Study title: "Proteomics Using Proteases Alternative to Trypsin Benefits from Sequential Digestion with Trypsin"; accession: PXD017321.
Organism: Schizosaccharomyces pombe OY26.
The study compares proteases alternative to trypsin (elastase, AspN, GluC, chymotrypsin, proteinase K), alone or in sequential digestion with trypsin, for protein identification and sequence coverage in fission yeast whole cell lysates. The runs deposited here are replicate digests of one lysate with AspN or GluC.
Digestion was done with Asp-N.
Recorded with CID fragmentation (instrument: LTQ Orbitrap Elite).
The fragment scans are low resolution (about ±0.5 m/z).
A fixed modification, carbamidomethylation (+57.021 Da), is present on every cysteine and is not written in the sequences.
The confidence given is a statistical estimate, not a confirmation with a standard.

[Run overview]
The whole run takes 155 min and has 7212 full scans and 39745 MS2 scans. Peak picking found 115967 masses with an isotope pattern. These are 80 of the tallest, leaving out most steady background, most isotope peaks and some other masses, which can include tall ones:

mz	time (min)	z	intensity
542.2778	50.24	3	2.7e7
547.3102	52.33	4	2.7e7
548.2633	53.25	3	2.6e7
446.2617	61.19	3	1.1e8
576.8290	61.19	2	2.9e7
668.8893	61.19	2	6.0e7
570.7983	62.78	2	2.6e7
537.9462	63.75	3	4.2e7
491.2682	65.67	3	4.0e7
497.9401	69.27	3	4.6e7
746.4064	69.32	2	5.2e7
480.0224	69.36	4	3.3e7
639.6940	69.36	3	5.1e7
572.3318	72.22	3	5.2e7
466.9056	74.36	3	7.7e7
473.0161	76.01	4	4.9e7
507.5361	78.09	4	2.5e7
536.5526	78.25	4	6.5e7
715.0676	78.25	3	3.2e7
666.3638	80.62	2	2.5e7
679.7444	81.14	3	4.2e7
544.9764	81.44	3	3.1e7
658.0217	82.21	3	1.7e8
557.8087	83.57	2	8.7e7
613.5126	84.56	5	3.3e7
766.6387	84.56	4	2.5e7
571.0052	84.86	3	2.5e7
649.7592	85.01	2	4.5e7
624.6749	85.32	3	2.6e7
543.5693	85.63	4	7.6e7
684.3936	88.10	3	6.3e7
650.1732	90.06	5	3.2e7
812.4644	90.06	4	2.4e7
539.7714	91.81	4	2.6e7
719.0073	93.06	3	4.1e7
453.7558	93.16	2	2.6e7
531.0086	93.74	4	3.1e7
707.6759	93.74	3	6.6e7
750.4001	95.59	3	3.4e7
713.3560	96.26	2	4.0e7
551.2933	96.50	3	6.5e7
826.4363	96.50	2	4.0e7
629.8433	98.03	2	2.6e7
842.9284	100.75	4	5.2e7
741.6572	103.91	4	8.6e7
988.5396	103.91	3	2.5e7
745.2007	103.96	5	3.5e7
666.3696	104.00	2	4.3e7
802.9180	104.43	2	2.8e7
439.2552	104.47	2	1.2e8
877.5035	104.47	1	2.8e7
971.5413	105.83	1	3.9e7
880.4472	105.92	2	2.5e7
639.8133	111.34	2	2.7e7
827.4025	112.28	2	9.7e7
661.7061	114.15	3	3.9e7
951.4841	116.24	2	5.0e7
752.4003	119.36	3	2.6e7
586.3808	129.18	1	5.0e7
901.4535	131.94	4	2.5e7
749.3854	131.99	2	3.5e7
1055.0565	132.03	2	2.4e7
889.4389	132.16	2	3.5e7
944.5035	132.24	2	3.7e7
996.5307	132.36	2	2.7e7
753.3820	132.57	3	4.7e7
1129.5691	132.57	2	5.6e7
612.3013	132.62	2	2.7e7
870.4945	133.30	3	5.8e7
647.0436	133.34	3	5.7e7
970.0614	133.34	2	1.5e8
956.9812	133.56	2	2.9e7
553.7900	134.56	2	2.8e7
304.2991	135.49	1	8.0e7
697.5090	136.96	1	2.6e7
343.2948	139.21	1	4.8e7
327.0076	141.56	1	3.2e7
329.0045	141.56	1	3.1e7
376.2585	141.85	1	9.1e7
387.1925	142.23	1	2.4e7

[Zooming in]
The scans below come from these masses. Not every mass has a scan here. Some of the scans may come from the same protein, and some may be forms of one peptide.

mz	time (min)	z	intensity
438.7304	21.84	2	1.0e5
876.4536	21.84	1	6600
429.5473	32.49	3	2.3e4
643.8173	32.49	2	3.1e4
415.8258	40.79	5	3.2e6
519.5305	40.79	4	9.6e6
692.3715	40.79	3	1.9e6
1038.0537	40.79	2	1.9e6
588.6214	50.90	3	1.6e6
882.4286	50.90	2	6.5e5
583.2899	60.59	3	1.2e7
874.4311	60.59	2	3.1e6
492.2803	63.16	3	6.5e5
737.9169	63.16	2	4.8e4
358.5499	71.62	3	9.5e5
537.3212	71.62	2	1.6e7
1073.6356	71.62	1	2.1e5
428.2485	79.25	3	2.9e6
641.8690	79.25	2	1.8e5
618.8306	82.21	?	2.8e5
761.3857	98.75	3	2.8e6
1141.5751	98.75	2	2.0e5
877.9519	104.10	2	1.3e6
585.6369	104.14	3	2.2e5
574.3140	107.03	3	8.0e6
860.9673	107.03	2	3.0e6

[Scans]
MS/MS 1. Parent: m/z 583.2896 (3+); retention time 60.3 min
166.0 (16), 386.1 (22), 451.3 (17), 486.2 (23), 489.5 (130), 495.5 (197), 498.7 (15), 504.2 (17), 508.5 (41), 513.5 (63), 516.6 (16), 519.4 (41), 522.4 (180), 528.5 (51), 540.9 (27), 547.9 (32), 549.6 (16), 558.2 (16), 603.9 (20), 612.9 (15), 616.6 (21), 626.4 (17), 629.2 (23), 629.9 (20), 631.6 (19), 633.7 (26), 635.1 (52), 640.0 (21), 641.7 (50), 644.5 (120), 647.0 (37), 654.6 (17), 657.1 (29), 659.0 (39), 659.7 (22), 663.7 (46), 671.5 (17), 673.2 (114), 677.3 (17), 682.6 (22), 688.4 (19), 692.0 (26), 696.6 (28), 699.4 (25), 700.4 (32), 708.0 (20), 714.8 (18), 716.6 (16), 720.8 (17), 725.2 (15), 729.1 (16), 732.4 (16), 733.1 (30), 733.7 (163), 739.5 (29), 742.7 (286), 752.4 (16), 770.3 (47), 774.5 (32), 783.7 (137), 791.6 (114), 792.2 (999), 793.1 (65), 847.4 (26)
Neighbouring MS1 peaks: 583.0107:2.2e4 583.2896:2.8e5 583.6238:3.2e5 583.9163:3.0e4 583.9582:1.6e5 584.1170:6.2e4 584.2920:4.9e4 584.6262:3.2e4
Possible sequences:
#1 DAAKNQAAMNPRNTVF 99%
Protein: Ribosome-associated molecular chaperone sks2 (sks2, Q10284)
Peak labels: b(4) at 386.1, y(8)++ or b(14)-H2O+++ at 489.5, b(14)+++ at 495.5, y(12)-NH3++ or y(12)-H2O++ at 673.2, b(7) at 699.4, b(14)-NH3++ or b(14)-H2O++ at 733.7, b(14)++ at 742.7, b(8) at 770.3, b(15)++ at 792.2, y(7) at 847.4

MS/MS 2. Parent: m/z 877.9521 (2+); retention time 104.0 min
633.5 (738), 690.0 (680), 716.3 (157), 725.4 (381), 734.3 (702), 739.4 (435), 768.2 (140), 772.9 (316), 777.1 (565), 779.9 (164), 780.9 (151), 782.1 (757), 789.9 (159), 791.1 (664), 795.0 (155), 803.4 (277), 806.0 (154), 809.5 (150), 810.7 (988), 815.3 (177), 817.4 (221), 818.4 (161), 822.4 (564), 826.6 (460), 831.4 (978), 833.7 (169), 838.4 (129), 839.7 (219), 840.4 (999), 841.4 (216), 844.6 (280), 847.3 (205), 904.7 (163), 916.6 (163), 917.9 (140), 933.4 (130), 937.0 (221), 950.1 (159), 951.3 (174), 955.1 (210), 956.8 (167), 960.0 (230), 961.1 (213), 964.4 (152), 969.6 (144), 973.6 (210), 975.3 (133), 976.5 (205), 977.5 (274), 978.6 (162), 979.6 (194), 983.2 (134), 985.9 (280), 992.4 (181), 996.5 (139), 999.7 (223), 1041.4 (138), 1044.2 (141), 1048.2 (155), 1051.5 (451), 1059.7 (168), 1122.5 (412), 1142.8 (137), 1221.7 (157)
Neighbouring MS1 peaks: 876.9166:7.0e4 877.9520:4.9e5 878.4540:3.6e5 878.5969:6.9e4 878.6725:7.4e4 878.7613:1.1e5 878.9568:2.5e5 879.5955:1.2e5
Possible sequences:
#1 TTPSFVAFTETERLVG 99%
Protein: Ribosome-associated molecular chaperone sks2 (sks2, Q10284)
Peak labels: b(6) at 633.5, y(14)++ at 777.1, b(14)++ at 791.1, y(7) at 803.4, b(15)++ at 840.4, y(9) at 1051.5, y(10) at 1122.5, y(11) at 1221.7

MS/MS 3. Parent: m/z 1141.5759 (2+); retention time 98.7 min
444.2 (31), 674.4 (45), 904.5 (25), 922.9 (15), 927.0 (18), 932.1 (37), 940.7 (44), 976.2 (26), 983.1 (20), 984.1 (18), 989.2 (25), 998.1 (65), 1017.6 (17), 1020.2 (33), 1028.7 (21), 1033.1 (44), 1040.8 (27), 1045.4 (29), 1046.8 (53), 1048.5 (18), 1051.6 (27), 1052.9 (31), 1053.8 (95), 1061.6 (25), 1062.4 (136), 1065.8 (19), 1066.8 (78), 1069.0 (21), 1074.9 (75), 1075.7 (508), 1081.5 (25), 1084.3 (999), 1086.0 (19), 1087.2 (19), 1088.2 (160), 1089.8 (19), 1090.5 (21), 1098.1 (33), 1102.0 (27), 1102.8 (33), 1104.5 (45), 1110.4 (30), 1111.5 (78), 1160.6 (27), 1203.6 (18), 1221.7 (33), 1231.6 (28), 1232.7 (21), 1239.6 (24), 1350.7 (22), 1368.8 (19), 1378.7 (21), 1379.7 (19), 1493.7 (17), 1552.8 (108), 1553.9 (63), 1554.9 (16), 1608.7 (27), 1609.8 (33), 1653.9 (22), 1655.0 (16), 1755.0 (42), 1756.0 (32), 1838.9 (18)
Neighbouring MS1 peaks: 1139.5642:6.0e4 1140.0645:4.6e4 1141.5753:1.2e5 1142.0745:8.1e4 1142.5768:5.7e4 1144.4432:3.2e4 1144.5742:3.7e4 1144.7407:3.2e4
Relative to scan 2, the neutral mass is about 527.25 Da heavier. Shared peaks include scan 2's y(9) and y(11). Shifted by that mass: scan 2's b(6) to 1160.6 (b(11) here).
Possible sequences:
#1 DQGARTTPSFVAFTETERLVG 99%
Protein: Ribosome-associated molecular chaperone sks2 (sks2, Q10284)
Peak labels: y(4) at 444.2, y(6) at 674.4, y(8) at 904.5, y(19)++ at 1020.2, y(9) at 1051.6, b(10) at 1061.6, y(20)++ at 1084.3, y(10)-H2O at 1104.5, b(11) at 1160.6, y(11) at 1221.7, b(12) at 1231.6, b(12) iso1 at 1232.7, b(13) at 1378.7, b(13) iso1 at 1379.7, y(14) at 1552.8, y(14) iso1 at 1553.9, b(15) at 1608.7, y(15) at 1653.9, y(15) iso1 at 1655.0, y(16) at 1755.0, y(16) iso1 at 1756.0, b(17) at 1838.9

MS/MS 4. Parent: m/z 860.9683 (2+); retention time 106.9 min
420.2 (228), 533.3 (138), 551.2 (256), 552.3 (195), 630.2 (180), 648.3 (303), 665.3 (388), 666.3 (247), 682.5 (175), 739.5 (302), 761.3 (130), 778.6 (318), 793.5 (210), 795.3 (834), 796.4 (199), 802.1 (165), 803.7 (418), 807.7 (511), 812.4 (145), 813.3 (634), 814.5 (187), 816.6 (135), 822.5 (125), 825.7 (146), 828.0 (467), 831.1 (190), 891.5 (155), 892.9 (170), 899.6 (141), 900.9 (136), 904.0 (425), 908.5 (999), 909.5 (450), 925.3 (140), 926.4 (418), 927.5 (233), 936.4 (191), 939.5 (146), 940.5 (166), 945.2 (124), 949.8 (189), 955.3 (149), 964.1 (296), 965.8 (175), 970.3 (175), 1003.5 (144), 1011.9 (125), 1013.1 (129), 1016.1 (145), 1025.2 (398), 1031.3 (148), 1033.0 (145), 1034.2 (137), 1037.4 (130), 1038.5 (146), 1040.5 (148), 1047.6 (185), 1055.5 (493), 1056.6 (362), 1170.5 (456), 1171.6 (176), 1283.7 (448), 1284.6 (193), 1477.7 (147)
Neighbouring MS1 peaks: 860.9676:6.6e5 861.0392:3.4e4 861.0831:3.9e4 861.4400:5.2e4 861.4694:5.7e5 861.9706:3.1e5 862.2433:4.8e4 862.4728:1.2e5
Possible sequences:
#1 DKPKNVLIFDLGGGTF 99%
Protein: Ribosome-associated molecular chaperone sks2 (sks2, Q10284)
Peak labels: y(5)-H2O at 420.2, y(6) at 551.2, y(7)-H2O at 648.3, b(6)-NH3 at 665.3, b(6) at 682.5, y(14)++ at 739.5, b(15)++ at 778.6, b(7) at 795.3, b(7) iso1 at 796.4, y(15)++ at 803.7, y(8) at 813.3, y(8) iso1 at 814.5, b(8)-NH3 at 891.5, b(8) at 908.5, b(8) iso1 at 909.5, y(9) at 926.4, y(9) iso1 at 927.5, b(9)-NH3 at 1038.5, b(9) at 1055.5, b(9) iso1 at 1056.6, b(10) at 1170.5, b(10) iso1 at 1171.6, b(11) at 1283.7, b(11) iso1 at 1284.6, y(14) at 1477.7

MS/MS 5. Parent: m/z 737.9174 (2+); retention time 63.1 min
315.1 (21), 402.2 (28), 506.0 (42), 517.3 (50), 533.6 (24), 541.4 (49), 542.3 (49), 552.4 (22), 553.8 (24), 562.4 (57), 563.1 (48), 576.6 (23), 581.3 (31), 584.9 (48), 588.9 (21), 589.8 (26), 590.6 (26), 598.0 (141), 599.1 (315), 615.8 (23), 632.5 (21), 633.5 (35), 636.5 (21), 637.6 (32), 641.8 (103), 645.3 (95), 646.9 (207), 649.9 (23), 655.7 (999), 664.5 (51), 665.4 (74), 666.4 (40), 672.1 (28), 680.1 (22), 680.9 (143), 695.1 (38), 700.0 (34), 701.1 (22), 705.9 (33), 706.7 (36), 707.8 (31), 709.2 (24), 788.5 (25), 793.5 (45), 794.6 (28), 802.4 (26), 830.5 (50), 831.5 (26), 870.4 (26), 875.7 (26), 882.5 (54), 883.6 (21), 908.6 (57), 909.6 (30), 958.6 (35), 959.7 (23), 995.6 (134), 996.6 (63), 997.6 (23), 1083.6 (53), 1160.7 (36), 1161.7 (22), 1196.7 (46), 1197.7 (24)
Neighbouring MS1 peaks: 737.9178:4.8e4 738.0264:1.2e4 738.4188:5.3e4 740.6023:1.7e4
Possible sequences:
#1 DAKSDKPKNVLIF 99%
Protein: Ribosome-associated molecular chaperone sks2 (sks2, Q10284)
Peak labels: b(3) at 315.1, b(4) at 402.2, b(5) at 517.3, b(11)++ at 599.1, b(6) at 645.3, b(12)++ at 655.7, y(12)++ at 680.9, y(7) at 830.5, y(7) iso1 at 831.5, y(8) at 958.6, y(8) iso1 at 959.7, b(10) at 1083.6, y(10) at 1160.7, y(10) iso1 at 1161.7, b(11) at 1196.7, b(11) iso1 at 1197.7

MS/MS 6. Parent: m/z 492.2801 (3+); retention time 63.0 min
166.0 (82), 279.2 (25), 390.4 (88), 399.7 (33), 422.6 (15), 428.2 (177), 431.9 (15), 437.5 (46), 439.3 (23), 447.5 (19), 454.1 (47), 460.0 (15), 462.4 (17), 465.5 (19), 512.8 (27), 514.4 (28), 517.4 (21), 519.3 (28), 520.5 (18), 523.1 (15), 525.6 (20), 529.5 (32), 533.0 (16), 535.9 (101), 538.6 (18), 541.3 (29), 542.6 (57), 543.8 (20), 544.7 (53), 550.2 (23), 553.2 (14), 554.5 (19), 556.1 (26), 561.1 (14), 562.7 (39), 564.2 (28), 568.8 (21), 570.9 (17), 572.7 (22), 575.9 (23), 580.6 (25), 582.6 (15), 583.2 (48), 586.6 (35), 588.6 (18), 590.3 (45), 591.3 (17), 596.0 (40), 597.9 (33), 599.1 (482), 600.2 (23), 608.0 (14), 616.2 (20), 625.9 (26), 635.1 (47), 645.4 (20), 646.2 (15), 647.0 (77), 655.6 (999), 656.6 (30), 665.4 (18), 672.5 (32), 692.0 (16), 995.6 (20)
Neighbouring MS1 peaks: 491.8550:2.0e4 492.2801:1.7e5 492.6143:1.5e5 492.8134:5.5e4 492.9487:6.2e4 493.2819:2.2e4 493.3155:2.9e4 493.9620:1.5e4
The same neutral mass as scan 5, at another charge and at about the same time. The peaks in common include scan 5's b(5), b(6), b(11)++ and b(12)++.
Possible sequences:
#1 DAKSDKPKNVLIF 99%
Protein: Ribosome-associated molecular chaperone sks2 (sks2, Q10284)
Peak labels: y(1) at 166.0, y(2) at 279.2, b(5) at 517.4, b(11)++ at 599.1, b(6) at 645.4, b(12)++ at 655.6

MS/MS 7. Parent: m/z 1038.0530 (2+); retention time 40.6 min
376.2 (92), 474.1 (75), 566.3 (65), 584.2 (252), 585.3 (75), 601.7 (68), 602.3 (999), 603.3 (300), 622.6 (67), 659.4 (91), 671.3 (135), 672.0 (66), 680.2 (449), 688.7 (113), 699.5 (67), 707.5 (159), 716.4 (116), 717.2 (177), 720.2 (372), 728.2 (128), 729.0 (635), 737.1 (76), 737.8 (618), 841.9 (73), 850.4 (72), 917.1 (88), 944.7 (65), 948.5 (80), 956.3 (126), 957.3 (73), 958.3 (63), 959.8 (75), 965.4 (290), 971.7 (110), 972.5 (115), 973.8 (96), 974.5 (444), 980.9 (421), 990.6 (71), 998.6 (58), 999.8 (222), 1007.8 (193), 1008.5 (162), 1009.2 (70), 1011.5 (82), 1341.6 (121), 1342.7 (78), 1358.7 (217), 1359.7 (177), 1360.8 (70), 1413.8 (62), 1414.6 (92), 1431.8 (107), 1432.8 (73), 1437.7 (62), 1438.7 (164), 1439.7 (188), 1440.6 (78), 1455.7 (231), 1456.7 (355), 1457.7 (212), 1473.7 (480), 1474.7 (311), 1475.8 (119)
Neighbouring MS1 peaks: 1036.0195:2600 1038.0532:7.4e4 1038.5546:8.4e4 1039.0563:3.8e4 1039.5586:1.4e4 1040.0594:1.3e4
Possible sequences:
#1 DAKRLIGRRYEDPETQK 99%
Protein: Ribosome-associated molecular chaperone sks2 (sks2, Q10284)
Peak labels: y(3) at 376.2, b(5)-H2O at 566.3, b(5) or y(5)-H2O at 584.2, y(5) at 602.3, y(5) iso1 at 603.3, y(6) at 717.2, b(14)++ at 850.4, y(16)-H2O++ at 971.7, y(16)++ at 980.9, b(11)-NH3 at 1341.6, b(11)-NH3 iso1 at 1342.7, b(11) at 1358.7, b(11) iso1 at 1359.7, b(12)-H2O at 1455.7, b(12)-NH3 at 1456.7, b(12)-NH3 iso1 at 1457.7, b(12) at 1473.7, b(12) iso1 at 1474.7

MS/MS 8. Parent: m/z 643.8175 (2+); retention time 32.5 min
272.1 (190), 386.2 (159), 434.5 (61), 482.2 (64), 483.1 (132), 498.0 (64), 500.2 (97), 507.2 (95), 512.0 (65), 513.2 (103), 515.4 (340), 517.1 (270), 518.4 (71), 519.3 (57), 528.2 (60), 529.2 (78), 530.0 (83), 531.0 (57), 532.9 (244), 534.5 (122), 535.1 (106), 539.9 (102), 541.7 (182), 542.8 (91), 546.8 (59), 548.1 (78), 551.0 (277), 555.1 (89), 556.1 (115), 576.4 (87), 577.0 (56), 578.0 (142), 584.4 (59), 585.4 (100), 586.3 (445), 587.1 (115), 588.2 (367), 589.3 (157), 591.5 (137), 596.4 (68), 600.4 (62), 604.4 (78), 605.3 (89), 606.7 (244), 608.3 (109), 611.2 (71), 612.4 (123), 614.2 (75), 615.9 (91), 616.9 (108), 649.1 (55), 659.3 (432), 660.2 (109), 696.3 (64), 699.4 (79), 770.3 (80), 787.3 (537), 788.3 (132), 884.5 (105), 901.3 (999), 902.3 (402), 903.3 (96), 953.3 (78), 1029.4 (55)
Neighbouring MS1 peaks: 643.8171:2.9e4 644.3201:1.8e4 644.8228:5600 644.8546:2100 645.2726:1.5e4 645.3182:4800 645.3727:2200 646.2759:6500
Possible sequences:
#1 DAAKNQAAMNPR 99%
Protein: Ribosome-associated molecular chaperone sks2 (sks2, Q10284)
Peak labels: y(2) at 272.1, y(3) or b(4) at 386.2, b(5)-H2O at 482.2, b(5)-NH3 at 483.1, b(5) at 500.2, y(9)++ at 515.4, y(4) at 517.1, y(11)++ at 586.3, y(5) at 588.2, y(5) iso1 at 589.3, b(6)-NH3 at 611.2, y(6) at 659.3, y(6) iso1 at 660.2, b(7) at 699.4, b(8) at 770.3, y(7) at 787.3, y(7) iso1 at 788.3, y(8) at 901.3, y(8) iso1 at 902.3, y(9) at 1029.4

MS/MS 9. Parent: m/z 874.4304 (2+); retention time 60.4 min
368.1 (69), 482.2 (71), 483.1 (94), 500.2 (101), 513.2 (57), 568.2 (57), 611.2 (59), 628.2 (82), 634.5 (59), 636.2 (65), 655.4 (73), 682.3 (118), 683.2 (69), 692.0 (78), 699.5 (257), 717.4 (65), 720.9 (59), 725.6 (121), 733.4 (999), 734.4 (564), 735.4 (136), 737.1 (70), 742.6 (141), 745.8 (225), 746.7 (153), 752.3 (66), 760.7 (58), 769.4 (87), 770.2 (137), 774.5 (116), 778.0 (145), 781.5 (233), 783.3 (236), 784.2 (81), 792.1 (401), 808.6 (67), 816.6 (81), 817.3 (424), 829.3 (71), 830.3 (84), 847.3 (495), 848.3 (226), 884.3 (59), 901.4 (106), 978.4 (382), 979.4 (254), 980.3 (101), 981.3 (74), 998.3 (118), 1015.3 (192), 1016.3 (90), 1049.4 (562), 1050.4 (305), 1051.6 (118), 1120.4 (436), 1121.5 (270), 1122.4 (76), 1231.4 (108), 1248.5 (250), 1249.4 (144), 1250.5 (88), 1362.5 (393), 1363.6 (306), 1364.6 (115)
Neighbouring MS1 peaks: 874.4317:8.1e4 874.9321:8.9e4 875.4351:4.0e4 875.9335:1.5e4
Against scan 8, the neutral mass is about 461.23 Da heavier. Recurring here: that scan's b(5) and b(8). Moved by the same mass: that scan's y(2) to 733.4 (y(6) here), y(4) to 978.4 (y(8) here), y(5) to 1049.4 (y(9) here), y(6) to 1120.4 (y(10) here), y(7) to 1248.5 (y(11) here).
Possible sequences:
#1 DAAKNQAAMNPRNTVF 99%
Protein: Ribosome-associated molecular chaperone sks2 (sks2, Q10284)
Peak labels: b(4)-H2O at 368.1, b(5)-H2O at 482.2, b(5)-NH3 at 483.1, b(5) at 500.2, b(6)-NH3 at 611.2, b(6) at 628.2, y(5) at 636.2, b(7)-NH3 at 682.3, b(7)-NH3 iso1 at 683.2, y(6) at 733.4, y(6) iso1 at 734.4, y(13)++ at 745.8, b(8)-H2O at 752.3, b(8) at 770.2, y(14)++ at 781.5, y(15)++ at 817.3, y(7)-H2O at 829.3, y(7)-NH3 at 830.3, y(7) at 847.3, y(7) iso1 at 848.3, b(9)-NH3 at 884.3, b(9) at 901.4, y(8) at 978.4, y(8) iso1 at 979.4, b(10)-NH3 at 998.3, b(10) at 1015.3, b(10) iso1 at 1016.3, y(9) at 1049.4, y(9) iso1 at 1050.4, y(10) at 1120.4, y(10) iso1 at 1121.5, y(11)-NH3 at 1231.4, y(11) at 1248.5, y(11) iso1 at 1249.4, y(12) at 1362.5, y(12) iso1 at 1363.6

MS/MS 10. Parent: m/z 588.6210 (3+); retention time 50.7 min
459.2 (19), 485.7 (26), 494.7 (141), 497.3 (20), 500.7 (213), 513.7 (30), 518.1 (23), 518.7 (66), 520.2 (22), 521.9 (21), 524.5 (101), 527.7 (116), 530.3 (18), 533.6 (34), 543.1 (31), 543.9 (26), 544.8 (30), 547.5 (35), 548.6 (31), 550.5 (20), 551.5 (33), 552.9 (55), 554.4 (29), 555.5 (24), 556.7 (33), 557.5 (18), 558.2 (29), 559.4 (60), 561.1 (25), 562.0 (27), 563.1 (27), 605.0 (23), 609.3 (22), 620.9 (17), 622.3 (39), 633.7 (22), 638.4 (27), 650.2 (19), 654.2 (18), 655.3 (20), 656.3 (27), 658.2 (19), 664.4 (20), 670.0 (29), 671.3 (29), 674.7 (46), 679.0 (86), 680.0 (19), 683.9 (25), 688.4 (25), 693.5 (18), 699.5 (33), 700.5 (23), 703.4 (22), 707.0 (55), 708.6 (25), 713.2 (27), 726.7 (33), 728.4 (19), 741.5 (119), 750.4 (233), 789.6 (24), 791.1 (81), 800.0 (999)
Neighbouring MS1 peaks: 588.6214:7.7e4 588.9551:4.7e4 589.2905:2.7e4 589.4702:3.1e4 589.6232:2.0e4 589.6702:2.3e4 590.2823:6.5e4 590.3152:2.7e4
Compared with scan 1, the neutral mass is about 15.99 Da heavier. Shifted by that mass, divided by the ion's charge: scan 1's b(14)++ to 750.4, b(14)+++ to 500.7, b(15)++ to 800.0.
Possible sequences:
#1 DAAKNQAAM(ox)NPRNTVF 90%
Protein: Ribosome-associated molecular chaperone sks2 (sks2, Q10284)
Peak labels: b(14)+++ at 500.7, y(9)-H2O++ at 524.5, b(14)-H2O++ at 741.5, b(14)++ at 750.4, b(15)-H2O++ at 791.1, b(15)++ at 800.0

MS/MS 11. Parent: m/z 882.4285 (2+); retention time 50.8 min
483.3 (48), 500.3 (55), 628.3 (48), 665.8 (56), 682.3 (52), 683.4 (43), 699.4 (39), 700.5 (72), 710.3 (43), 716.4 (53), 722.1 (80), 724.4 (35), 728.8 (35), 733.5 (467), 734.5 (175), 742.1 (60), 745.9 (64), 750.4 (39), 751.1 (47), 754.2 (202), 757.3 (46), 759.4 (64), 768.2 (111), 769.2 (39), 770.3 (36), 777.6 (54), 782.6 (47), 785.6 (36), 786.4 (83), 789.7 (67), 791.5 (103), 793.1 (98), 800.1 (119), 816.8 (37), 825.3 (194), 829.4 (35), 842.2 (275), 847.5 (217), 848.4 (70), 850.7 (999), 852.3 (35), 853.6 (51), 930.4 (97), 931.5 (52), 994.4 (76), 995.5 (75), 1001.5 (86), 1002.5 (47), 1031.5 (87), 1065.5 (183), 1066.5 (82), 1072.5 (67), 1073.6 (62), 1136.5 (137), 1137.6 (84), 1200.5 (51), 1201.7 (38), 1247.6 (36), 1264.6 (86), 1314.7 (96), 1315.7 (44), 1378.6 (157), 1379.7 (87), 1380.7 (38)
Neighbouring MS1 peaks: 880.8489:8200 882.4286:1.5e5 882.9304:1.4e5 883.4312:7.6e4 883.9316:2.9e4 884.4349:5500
Compared with scan 1, this peptide measures about 16.00 Da heavier. The peaks in common include that scan's b(7), b(8) and y(7). Shifted by that mass, divided by the ion's charge: that scan's b(15)++ to 800.1.
Possible sequences:
#1 DAAKNQAAM(ox)NPRNTVF 99%
Protein: Ribosome-associated molecular chaperone sks2 (sks2, Q10284)
Peak labels: b(5)-NH3 at 483.3, b(5) at 500.3, b(6) at 628.3, b(7)-NH3 at 682.3, b(7) at 699.4, y(6)-NH3 at 716.4, y(6) at 733.5, y(6) iso1 at 734.5, y(13)++ at 754.2, b(8) at 770.3, b(15)++ at 800.1, y(7)-H2O at 829.4, y(7) at 847.5, y(7) iso1 at 848.4, y(8) at 994.4, b(10) at 1031.5, y(9) at 1065.5, y(9) iso1 at 1066.5, y(10) at 1136.5, y(10) iso1 at 1137.6, y(11)-NH3 at 1247.6, y(11) at 1264.6, y(12) at 1378.6, y(12) iso1 at 1379.7

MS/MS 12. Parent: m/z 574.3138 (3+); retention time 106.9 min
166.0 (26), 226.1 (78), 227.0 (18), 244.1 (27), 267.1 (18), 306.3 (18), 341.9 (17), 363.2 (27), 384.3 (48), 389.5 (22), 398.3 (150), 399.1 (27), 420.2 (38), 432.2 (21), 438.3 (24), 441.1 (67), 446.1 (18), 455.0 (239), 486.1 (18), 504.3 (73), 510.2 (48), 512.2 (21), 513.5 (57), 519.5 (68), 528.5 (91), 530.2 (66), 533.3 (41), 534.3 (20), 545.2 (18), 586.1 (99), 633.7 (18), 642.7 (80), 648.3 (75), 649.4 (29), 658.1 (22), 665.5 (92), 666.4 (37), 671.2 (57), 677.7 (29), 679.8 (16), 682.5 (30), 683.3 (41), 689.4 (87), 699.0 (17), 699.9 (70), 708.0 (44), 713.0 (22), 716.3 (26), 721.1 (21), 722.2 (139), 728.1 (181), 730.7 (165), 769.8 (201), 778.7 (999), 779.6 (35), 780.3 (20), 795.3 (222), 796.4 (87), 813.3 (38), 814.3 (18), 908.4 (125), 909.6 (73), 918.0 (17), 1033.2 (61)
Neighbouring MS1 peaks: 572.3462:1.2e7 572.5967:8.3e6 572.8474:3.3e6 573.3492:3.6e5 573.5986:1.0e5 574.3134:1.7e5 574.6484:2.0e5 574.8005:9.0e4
The same neutral mass as scan 4, at another charge and at about the same time. Shared peaks include scan 4's b(6), b(15)++ and y(8).
Possible sequences:
#1 DKPKNVLIFDLGGGTF 99%
Protein: Ribosome-associated molecular chaperone sks2 (sks2, Q10284)
Peak labels: y(1) at 166.0, b(2)-H2O at 226.1, b(2) at 244.1, y(4)-H2O at 363.2, b(7)++ at 398.3, y(5)-H2O at 420.2, y(5) at 438.3, b(8)++ at 455.0, b(9)++ at 528.5, y(6)-H2O at 533.3, y(6)-H2O iso1 at 534.3, b(10)++ at 586.1, b(11)++ at 642.7, y(7)-H2O at 648.3, y(7)-H2O iso1 at 649.4, b(6)-NH3 at 665.5, b(6) at 682.5, b(14)++ at 728.1, y(14)-H2O++ at 730.7, b(15)-H2O++ or b(15)-NH3++ at 769.8, b(15)++ at 778.7, b(7) or y(8)-H2O at 795.3, y(8) at 813.3, y(8) iso1 at 814.3, b(8) or y(9)-H2O at 908.4

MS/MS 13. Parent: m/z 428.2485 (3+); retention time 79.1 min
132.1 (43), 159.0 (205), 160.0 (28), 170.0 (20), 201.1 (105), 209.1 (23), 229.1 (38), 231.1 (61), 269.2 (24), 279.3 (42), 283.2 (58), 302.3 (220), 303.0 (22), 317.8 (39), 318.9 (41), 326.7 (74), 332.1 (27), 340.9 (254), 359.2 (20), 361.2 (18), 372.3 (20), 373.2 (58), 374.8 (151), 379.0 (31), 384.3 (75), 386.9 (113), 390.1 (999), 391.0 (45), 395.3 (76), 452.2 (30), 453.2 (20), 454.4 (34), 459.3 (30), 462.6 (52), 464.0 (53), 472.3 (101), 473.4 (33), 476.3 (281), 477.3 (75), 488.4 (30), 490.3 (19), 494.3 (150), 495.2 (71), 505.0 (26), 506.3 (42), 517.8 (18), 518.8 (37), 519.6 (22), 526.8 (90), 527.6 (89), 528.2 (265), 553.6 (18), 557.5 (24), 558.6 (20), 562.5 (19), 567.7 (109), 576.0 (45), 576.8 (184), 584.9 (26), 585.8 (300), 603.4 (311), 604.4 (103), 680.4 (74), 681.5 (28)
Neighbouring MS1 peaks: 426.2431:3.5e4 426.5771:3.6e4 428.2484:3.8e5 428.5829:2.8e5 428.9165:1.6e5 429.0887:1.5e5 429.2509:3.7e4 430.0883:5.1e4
Possible sequences:
#1 DIKHWPFKVI 99%
Protein: Ribosome-associated molecular chaperone sks2 (sks2, Q10284)
Peak labels: y(1) at 132.1, imm. W at 159.0, a(2) at 201.1, b(2) at 229.1, y(2) at 231.1, y(5)++ at 302.3, b(5)++ at 340.9, y(9)+++ at 390.1, y(6)++ at 395.3, y(7)++ at 464.0, b(4)-H2O at 476.3, b(4) at 494.3, y(4) at 506.3, b(8)++ at 526.8, y(8)++ at 528.2, b(9)++ at 576.8, y(5) at 603.4, y(5) iso1 at 604.4, b(5) at 680.4, b(5) iso1 at 681.5

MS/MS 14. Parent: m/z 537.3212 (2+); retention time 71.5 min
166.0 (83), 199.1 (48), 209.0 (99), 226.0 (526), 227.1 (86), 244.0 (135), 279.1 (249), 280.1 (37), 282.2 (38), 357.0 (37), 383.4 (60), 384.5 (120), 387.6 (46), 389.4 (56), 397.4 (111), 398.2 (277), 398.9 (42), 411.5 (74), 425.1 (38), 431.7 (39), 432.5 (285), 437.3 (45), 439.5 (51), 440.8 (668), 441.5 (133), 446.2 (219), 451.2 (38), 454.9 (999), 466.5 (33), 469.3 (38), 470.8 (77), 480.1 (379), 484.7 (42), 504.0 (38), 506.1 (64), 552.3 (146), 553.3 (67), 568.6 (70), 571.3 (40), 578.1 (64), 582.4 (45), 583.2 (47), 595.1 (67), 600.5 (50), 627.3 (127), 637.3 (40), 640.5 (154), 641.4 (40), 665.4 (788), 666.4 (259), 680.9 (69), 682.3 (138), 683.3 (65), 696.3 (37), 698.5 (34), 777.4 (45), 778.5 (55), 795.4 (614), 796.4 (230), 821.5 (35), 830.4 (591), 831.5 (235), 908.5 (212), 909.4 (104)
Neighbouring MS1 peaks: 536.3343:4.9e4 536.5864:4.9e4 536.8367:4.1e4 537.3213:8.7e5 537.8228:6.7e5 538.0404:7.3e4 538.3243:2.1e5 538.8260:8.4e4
Against scan 6, this peptide measures about 401.19 Da lighter. Recurring here: that scan's y(1) and y(2). Shifted by that mass, divided by the ion's charge: scan 6's b(6) to 244.0 (b(2) here), b(11)++ to 398.2 (b(7)++ here), b(12)++ to 454.9 (b(8)++ here).
Possible sequences:
#1 DKPKNVLIF 99%
Protein: Ribosome-associated molecular chaperone sks2 (sks2, Q10284)
Peak labels: y(1) at 166.0, b(2)-H2O at 226.0, b(2) at 244.0, y(2) at 279.1, b(7)++ at 398.2, b(4)-H2O at 451.2, b(8)++ at 454.9, b(4) at 469.3, y(8)++ at 480.1, b(5) at 583.2, b(6) at 682.3, b(6) iso1 at 683.3, b(7)-H2O at 777.4, b(7) at 795.4, b(7) iso1 at 796.4, y(7) at 830.4, y(7) iso1 at 831.5, b(8) at 908.5, b(8) iso1 at 909.4

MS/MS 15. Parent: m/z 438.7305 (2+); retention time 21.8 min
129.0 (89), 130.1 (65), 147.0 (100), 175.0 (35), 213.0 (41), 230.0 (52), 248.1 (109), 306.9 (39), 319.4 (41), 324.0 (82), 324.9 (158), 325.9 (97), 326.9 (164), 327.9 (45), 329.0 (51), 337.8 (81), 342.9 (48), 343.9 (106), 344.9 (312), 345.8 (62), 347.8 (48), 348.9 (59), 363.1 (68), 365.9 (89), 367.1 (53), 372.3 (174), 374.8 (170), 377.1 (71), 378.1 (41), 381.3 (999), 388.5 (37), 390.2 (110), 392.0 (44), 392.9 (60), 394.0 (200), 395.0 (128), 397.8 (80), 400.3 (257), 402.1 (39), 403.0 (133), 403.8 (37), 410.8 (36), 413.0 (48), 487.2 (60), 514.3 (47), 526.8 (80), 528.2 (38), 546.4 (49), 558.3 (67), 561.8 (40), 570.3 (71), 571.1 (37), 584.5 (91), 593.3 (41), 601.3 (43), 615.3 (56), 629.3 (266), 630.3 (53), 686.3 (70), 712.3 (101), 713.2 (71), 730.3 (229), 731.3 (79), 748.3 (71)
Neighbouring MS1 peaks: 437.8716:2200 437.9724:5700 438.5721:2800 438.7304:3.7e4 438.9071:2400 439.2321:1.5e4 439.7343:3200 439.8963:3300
Possible sequences:
#1 DSQRAATK 99%
Protein: Ribosome-associated molecular chaperone sks2 (sks2, Q10284)
Peak labels: y(1)-H2O at 129.0, y(1) at 147.0, a(2) at 175.0, y(2) at 248.1, y(6)++ at 337.8, b(7)++ at 365.9, y(7)-H2O++ or y(4)-H2O at 372.3, y(7)++ at 381.3, y(4) at 390.2, b(4) at 487.2, y(5)-H2O at 528.2, y(5) at 546.4, b(5) at 558.3, a(6) at 601.3, b(6) at 629.3, b(6) iso1 at 630.3, b(7)-H2O at 712.3, b(7) at 730.3, b(7) iso1 at 731.3

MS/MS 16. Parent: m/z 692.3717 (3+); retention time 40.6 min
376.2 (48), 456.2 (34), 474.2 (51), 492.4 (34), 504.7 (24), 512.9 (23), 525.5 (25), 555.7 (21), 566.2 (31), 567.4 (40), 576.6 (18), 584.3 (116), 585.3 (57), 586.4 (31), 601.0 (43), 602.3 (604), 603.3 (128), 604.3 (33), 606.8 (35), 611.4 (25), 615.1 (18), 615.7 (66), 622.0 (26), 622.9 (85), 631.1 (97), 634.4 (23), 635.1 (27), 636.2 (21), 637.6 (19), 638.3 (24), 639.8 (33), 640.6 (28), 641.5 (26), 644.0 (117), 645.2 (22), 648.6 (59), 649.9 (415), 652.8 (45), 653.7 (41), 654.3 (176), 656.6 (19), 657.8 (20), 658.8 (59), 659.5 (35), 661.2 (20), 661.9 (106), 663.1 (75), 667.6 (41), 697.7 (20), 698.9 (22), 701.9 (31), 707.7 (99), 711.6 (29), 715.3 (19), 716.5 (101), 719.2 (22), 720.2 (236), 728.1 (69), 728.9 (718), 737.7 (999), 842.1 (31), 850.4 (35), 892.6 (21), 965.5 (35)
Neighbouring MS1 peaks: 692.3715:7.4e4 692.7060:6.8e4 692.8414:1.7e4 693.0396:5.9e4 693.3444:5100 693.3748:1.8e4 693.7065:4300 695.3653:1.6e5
Possible sequences:
#1 DAKRLIGRRYEDPETQK 99%
Protein: Ribosome-associated molecular chaperone sks2 (sks2, Q10284)
Peak labels: y(3) at 376.2, b(5) at 584.3, y(5) at 602.3, y(5) iso1 at 603.3, b(16)+++ at 644.0, y(16)+++ at 654.3, b(12)++ at 737.7

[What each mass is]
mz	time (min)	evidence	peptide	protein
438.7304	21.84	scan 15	DSQRAATK	sks2
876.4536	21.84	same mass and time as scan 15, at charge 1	DSQRAATK	sks2
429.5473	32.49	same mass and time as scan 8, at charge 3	DAAKNQAAMNPR	sks2
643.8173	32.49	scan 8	DAAKNQAAMNPR	sks2
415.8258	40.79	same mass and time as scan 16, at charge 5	DAKRLIGRRYEDPETQK	sks2
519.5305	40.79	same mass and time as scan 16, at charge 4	DAKRLIGRRYEDPETQK	sks2
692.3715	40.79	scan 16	DAKRLIGRRYEDPETQK	sks2
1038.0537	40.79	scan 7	DAKRLIGRRYEDPETQK	sks2
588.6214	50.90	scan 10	DAAKNQAAM(ox)NPRNTVF	sks2
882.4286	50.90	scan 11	DAAKNQAAM(ox)NPRNTVF	sks2
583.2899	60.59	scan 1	DAAKNQAAMNPRNTVF	sks2
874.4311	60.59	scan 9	DAAKNQAAMNPRNTVF	sks2
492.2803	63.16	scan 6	DAKSDKPKNVLIF	sks2
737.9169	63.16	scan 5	DAKSDKPKNVLIF	sks2
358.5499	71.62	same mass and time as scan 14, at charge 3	DKPKNVLIF	sks2
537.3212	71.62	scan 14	DKPKNVLIF	sks2
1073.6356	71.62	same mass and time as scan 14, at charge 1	DKPKNVLIF	sks2
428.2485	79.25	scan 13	DIKHWPFKVI	sks2
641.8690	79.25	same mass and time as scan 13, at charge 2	DIKHWPFKVI	sks2
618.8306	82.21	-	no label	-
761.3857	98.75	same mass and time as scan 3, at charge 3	DQGARTTPSFVAFTETERLVG	sks2
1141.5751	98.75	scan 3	DQGARTTPSFVAFTETERLVG	sks2
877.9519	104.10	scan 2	TTPSFVAFTETERLVG	sks2
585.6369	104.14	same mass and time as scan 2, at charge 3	TTPSFVAFTETERLVG	sks2
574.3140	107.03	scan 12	DKPKNVLIFDLGGGTF	sks2
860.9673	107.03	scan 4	DKPKNVLIFDLGGGTF	sks2

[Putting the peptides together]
- Scans 1, 2, 3, 4, 5, 6, 7, 8, 9, 10, 11, 12, 13, 14, 15 and 16: 10 peptides of Ribosome-associated molecular chaperone sks2 (sks2, Q10284). These scans cover residues 34-97, 154-161 and 188-207 of its 613 residues.